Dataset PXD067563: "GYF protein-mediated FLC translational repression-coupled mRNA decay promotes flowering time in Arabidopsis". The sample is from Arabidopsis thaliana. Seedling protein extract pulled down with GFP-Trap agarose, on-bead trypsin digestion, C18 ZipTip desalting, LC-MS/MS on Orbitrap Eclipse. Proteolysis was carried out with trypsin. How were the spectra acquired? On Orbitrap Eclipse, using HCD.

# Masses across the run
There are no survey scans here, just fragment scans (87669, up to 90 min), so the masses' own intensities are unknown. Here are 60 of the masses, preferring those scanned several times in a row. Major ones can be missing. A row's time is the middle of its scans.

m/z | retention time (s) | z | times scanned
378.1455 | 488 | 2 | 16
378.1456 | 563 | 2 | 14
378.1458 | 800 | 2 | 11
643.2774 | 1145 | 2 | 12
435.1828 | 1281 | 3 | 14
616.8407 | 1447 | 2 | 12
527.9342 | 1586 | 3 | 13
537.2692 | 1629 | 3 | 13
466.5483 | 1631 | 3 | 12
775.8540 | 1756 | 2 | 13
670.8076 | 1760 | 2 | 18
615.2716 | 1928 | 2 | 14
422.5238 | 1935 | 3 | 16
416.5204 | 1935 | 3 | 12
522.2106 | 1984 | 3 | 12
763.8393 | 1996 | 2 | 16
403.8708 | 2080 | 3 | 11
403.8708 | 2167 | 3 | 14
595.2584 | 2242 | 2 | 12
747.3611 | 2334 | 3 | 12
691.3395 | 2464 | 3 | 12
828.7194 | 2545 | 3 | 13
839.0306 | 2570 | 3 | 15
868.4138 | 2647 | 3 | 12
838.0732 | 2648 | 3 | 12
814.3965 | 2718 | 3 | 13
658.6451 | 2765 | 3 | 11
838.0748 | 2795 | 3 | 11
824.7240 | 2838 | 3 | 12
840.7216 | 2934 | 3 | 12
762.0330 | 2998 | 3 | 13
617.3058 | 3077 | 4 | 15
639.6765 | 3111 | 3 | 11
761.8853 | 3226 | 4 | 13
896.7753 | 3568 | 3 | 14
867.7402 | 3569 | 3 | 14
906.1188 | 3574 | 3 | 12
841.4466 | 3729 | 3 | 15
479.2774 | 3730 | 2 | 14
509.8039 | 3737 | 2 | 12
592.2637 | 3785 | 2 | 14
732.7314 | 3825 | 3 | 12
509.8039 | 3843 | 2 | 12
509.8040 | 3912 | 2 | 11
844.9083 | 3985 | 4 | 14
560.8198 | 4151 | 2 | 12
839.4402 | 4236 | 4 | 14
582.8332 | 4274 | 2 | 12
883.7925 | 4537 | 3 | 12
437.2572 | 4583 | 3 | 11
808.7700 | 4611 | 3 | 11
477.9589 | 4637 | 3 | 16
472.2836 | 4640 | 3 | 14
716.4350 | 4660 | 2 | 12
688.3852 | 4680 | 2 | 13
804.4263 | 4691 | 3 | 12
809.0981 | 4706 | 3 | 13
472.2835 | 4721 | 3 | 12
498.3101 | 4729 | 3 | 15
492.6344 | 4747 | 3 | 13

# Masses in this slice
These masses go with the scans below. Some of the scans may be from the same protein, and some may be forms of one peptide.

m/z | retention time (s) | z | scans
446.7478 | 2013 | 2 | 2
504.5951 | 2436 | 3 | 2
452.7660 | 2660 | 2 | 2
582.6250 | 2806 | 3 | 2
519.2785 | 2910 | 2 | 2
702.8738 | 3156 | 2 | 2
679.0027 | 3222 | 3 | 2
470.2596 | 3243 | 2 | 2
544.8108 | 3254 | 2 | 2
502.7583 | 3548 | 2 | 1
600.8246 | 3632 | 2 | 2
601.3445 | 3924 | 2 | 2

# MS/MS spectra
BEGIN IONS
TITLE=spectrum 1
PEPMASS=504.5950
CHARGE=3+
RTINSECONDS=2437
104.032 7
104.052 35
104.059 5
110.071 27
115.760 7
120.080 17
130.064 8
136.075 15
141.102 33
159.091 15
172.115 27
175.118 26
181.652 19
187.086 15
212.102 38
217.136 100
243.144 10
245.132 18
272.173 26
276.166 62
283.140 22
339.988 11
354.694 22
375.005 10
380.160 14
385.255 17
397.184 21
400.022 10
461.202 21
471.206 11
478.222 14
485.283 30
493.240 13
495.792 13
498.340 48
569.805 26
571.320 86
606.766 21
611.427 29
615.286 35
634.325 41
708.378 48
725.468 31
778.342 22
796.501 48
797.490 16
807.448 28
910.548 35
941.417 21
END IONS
Top hit: MLESMIVHPTPTR
Match probability: 0.99
From: Plastidial pyruvate kinase 2 (PKP2, Q9FLW9)
Annotation: imm M at 104.05 | imm H at 110.07 | y1 at 175.12 | a2 at 217.14 | b2 at 245.13 | y2 at 276.17 | y6++ at 354.69 | b4 at 461.20 | y10++ at 569.81 | y5 at 571.32 | y11++ at 634.33 | y6 at 708.38 | y7 at 807.45

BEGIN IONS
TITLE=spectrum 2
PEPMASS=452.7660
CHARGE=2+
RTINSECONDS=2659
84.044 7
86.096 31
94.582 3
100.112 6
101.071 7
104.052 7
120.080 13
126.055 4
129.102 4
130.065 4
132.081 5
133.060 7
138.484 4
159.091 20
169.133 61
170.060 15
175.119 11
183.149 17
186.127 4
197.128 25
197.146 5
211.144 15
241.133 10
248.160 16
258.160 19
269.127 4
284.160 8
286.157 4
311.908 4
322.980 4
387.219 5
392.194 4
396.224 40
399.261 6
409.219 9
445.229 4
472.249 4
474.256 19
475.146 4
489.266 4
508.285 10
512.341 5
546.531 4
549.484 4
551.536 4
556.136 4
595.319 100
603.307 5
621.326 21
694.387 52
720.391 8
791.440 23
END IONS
Top hit: LPVSVSFR
Match probability: 0.99
From: AB hydrolase-1 domain-containing protein (AN1_LOCUS1498, A0A654E9N9)
Annotation: imm L/I at 86.10 | imm F at 120.08 | int(PV-CO) at 169.13 | y1 at 175.12 | a2 at 183.15 | int(PV) at 197.13 | b2 at 211.14 | int(PVS) at 284.16 | y7-H2O++ at 387.22 | y3-NH3 at 392.19 | y7++ at 396.22 | y3 at 409.22 | y4 at 508.29 | y5 at 595.32 | y6 at 694.39 | y7 at 791.44

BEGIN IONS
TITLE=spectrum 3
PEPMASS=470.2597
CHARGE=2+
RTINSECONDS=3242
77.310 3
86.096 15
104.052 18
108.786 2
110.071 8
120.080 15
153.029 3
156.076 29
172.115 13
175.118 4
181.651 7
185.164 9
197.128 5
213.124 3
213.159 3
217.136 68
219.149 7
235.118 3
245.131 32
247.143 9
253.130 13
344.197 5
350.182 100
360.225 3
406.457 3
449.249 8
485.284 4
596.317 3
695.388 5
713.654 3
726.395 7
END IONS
Top hit: MLVFVPPH
Match probability: 0.99
From: Uracil phosphoribosyltransferase, chloroplastic (UPP, Q9M336)
Annotation: imm L/I at 86.10 | imm M at 104.05 | imm H at 110.07 | imm F at 120.08 | y1 at 156.08 | int(LV-CO) at 185.16 | int(VP) at 197.13 | int(LV) at 213.16 | a2 at 217.14 | int(VF-CO) at 219.15 | y2-H2O at 235.12 | b2 at 245.13 | int(VF) at 247.14 | y2 at 253.13 | b3 at 344.20 | y3 at 350.18 | int(LVF) at 360.23 | y4 at 449.25 | y5 at 596.32 | y6 at 695.39

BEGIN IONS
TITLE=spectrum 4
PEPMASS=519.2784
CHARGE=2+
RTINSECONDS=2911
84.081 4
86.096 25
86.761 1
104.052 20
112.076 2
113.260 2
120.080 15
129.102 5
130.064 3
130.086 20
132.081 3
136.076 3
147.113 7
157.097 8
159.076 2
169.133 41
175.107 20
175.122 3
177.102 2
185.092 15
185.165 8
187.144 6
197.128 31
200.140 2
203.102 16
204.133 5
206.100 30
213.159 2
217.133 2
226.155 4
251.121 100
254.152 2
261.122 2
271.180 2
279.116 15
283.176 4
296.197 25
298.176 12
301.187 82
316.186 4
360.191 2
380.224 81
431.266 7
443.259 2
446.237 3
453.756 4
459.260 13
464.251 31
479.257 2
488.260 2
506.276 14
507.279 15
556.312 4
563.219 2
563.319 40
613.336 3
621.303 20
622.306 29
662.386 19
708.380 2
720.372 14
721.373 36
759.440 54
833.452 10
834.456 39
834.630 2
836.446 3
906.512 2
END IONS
Top hit: MFPVVYPGK
Match probability: 0.99
From: Subtilisin-like protease SBT1.6 (SBT1.6, O49607)
Annotation: imm K-NH3 at 84.08 | imm M at 104.05 | imm F at 120.08 | y1-H2O at 129.10 | y1-NH3 at 130.09 | imm Y at 136.08 | y1 at 147.11 | int(PV-CO) at 169.13 | int(PV) at 197.13 | y2 at 204.13 | a2 at 251.12 | int(YP) at 261.12 | b2 at 279.12 | y3-H2O at 283.18 | int(PVV) at 296.20 | y3 at 301.19 | int(VYP) at 360.19 | y7++ at 380.22 | y4-H2O at 446.24 | y8++ at 453.76 | int(PVVY) at 459.26 | y4 at 464.25 | int(PVVYP) at 556.31 | y5 at 563.32 | int(PVVYPG) at 613.34 | y6 at 662.39 | y7 at 759.44 | y8 at 906.51

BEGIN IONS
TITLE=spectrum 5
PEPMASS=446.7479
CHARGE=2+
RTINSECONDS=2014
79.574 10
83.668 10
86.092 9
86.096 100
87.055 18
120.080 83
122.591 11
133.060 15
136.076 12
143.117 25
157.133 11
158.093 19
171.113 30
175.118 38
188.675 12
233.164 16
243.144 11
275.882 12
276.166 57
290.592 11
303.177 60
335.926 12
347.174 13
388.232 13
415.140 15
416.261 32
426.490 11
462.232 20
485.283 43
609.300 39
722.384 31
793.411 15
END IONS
Top hit: VAIFADTR
Match probability: 0.99
From: Long chain acyl-CoA synthetase 9, chloroplastic (LACS9, Q9CAP8)
Annotation: imm L/I at 86.10 | imm F at 120.08 | a2 at 143.12 | y1-NH3 at 158.09 | b2 at 171.11 | y1 at 175.12 | y2 at 276.17 | y4 at 462.23 | y5 at 609.30 | y6 at 722.38 | y7 at 793.41

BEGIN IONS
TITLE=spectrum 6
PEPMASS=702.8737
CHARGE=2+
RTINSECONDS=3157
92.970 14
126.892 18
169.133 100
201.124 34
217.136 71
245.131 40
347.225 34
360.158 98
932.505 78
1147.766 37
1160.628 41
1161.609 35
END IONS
Top hit: LMDISQQLETVK
Match probability: 0.90
From: Long chain acyl-CoA synthetase 9, chloroplastic (LACS9, Q9CAP8)
Annotation: int(IS) at 201.12 | a2 at 217.14 | b2 at 245.13 | y3 at 347.23 | b3 at 360.16 | y8 at 932.51 | y10 at 1160.63

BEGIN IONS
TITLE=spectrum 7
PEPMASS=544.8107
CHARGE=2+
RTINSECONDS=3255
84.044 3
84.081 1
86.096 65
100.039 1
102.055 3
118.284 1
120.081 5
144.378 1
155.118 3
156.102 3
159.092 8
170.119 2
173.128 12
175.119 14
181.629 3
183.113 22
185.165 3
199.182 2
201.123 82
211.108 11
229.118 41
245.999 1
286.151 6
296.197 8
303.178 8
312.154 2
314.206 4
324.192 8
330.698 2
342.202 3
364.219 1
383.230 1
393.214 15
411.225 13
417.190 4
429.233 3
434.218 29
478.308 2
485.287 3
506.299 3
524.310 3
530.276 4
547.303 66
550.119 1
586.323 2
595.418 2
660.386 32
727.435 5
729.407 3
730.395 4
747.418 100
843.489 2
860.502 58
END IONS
Top hit: EVISILMQR
Match probability: 0.99
From: Small ribosomal subunit protein eS4z (RPS4A, Q93VH9) (or a close relative)
Annotation: imm E-H2O at 84.04 | imm L/I at 86.10 | a1 at 102.06 | y1 at 175.12 | a2 at 201.12 | b2-H2O at 211.11 | b2 at 229.12 | y2-NH3 at 286.15 | y2 at 303.18 | a3 at 314.21 | b3-H2O at 324.19 | y5++ at 330.70 | b3 at 342.20 | b4-H2O at 411.23 | y3-NH3 at 417.19 | b4 at 429.23 | y3 at 434.22 | b5-H2O at 524.31 | y4-NH3 at 530.28 | y4 at 547.30 | y5 at 660.39 | y6-H2O at 729.41 | y6-NH3 at 730.40 | y6 at 747.42 | y7 at 860.50

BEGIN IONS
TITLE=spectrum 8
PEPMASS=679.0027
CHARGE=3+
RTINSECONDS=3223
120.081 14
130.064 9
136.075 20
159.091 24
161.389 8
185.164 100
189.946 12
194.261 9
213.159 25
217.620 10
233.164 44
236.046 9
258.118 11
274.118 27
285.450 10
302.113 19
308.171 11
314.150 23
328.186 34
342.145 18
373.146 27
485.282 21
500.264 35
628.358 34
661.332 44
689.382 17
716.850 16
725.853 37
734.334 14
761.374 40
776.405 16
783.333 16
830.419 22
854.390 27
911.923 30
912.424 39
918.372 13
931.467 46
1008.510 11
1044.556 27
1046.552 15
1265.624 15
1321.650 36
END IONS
Top hit: LVDWAEGGYLTSDKPMPR
Match probability: 0.99
From: Long chain acyl-CoA synthetase 9, chloroplastic (LACS9, Q9CAP8)
Annotation: imm Y at 136.08 | imm W at 159.09 | a2 at 185.16 | b2 at 213.16 | int(DW-CO) at 274.12 | int(DW) at 302.11 | b3 at 328.19 | y4 at 500.26 | y5 at 628.36 | y12++ at 661.33 | y13-H2O++ at 716.85 | y13++ at 725.85 | y14++ at 761.37 | y7 at 830.42 | y16++ at 911.92 | y16++ M+1 at 912.42 | y8 at 931.47 | y9 at 1044.56 | y12 at 1321.65

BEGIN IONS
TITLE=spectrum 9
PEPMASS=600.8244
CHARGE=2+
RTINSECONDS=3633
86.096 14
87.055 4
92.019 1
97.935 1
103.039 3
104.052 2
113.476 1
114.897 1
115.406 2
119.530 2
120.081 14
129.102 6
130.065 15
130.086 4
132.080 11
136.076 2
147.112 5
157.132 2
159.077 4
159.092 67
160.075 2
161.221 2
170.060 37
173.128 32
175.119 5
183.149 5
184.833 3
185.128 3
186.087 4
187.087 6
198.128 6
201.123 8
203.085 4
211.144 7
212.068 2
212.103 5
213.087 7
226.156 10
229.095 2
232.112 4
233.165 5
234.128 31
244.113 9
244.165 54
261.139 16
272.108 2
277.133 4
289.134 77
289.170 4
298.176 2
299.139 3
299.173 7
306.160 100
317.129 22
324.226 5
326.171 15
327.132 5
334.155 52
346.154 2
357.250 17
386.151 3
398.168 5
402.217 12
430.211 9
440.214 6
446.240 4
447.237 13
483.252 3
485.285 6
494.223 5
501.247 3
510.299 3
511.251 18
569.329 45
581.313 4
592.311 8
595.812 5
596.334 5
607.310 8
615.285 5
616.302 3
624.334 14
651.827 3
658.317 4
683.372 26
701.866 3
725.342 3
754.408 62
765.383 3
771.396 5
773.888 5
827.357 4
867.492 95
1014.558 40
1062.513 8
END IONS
Top hit: WFLANPDLPK
Match probability: 0.99
From: 12-oxophytodienoate reductase 1 (OPR1, Q8LAH7) (or a close relative)
Annotation: imm L/I at 86.10 | imm N at 87.06 | imm F at 120.08 | y1-H2O at 129.10 | y1-NH3 at 130.09 | y1 at 147.11 | int(LA-CO) at 157.13 | imm W at 159.09 | int(LP-CO) at 183.15 | int(LA) at 185.13 | int(AN) at 186.09 | int(LP) at 211.14 | int(NP) at 212.10 | int(PD) at 213.09 | y2-H2O at 226.16 | y2 at 244.17 | int(LAN) at 299.17 | a2 at 306.16 | int(PDL) at 326.17 | int(NPD) at 327.13 | b2 at 334.16 | y3 at 357.25 | int(ANPD) at 398.17 | int(NPDL) at 440.21 | int(FLAN) at 446.24 | b3 at 447.24 | y5 at 569.33 | precursor-NH3++ at 592.31 | y6 at 683.37 | y7 at 754.41 | y8 at 867.49 | y9 at 1014.56

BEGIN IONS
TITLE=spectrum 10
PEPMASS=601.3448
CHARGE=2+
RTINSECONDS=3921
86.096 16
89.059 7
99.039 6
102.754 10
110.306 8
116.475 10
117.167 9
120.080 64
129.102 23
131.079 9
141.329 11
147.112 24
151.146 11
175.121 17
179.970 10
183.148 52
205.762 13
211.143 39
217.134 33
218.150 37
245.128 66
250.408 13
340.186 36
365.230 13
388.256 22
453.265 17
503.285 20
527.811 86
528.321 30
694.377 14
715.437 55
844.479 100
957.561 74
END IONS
Top hit: FPLEIVDAVAK
Match probability: 0.99
From: 12-oxophytodienoate reductase 1 (OPR1, Q8LAH7)
Annotation: imm L/I at 86.10 | imm F at 120.08 | y1-H2O at 129.10 | y1 at 147.11 | int(PL-CO) at 183.15 | int(PL) at 211.14 | a2 at 217.13 | y2 at 218.15 | b2 at 245.13 | int(PLE) at 340.19 | y4 at 388.26 | y5 at 503.29 | y10++ at 527.81 | y7 at 715.44 | y8 at 844.48 | y9 at 957.56

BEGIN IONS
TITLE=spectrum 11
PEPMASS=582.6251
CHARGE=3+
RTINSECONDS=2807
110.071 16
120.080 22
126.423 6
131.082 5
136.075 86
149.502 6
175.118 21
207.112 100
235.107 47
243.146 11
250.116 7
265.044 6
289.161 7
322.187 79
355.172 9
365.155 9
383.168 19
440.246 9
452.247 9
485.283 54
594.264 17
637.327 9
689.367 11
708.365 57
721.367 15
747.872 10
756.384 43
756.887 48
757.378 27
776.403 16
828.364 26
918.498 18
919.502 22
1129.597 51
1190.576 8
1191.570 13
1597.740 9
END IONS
Top hit: AYASSHPNPIASIDFR
Match probability: 0.90
From: Subtilisin-like protease SBT1.6 (SBT1.6, O49607)
Annotation: imm H at 110.07 | imm F at 120.08 | imm Y at 136.08 | y1 at 175.12 | a2 at 207.11 | b2 at 235.11 | y2 at 322.19 | int(ASSH) at 383.17 | y5 at 637.33 | y6 at 708.37 | y14-NH3++ at 747.87 | y14++ at 756.38 | y14++ M+1 at 756.89 | b8 at 828.36 | y8 at 918.50 | y10 at 1129.60

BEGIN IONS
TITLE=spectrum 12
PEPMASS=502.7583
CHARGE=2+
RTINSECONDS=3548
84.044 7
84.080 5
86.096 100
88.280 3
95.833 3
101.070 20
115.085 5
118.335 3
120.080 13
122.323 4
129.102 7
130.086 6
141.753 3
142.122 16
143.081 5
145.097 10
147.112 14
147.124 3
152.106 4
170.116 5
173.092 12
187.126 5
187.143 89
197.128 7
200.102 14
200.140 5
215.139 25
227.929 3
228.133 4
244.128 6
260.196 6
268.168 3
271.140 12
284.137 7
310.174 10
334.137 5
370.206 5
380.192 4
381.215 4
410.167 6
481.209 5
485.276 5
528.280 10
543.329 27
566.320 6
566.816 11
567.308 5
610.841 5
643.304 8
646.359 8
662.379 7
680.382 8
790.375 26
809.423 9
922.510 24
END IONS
Top hit: TLFDFAYK
Match probability: 0.99
From: Long chain acyl-CoA synthetase 8 (LACS8, Q9SJD4)
Annotation: imm K-NH3 at 84.08 | imm L/I at 86.10 | imm F at 120.08 | y1-H2O at 129.10 | y1-NH3 at 130.09 | y1 at 147.11 | a2 at 187.14 | b2-H2O at 197.13 | b2 at 215.14 | y2 at 310.17 | int(DFA) at 334.14 | y3 at 381.22 | int(FDF) at 410.17 | int(FDFA) at 481.21 | y4 at 528.28 | y5 at 643.30 | y6 at 790.38
Further peaks fit a co-eluting peptide: ITAAQVLEHPWIK, charge 3, m/z 502.62; its peaks: y2 at 260.20 | y4 at 543.33 | y5 at 680.38 | y6 at 809.42 | y7 at 922.51

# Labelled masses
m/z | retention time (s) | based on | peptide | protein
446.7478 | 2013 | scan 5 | VAIFADTR | LACS9
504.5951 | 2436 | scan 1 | MLESMIVHPTPTR | PKP2
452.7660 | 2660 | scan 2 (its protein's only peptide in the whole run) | LPVSVSFR | AB hydrolase-1 domain-containing protein (A0A654E9N9) (rests on one peptide)
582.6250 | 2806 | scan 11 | AYASSHPNPIASIDFR | SBT1.6
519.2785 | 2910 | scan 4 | MFPVVYPGK | SBT1.6
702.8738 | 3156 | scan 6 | LMDISQQLETVK | LACS9
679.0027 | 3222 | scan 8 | LVDWAEGGYLTSDKPMPR | LACS9
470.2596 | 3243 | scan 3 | MLVFVPPH | UPP
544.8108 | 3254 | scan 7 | EVISILMQR | RPS4A (or a close relative)
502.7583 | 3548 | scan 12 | TLFDFAYK | LACS8
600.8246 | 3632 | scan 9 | WFLANPDLPK | OPR1 (or a close relative)
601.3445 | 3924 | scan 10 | FPLEIVDAVAK | OPR1

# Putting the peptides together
- Scans 4 and 11: 2 peptides of Subtilisin-like protease SBT1.6 (SBT1.6, O49607). These scans cover residues 365-373 and 455-470 of its 764 residues.
- Scans 5, 6 and 8: 3 peptides of Long chain acyl-CoA synthetase 9, chloroplastic (LACS9, Q9CAP8). These scans cover residues 134-141, 192-203 and 480-497 of its 691 residues.
- Scans 9 and 10: 2 peptides of 12-oxophytodienoate reductase 1 (OPR1, Q8LAH7). These scans cover residues 215-225 and 328-337 of its 372 residues. 1 of the peptides could also come from a close relative.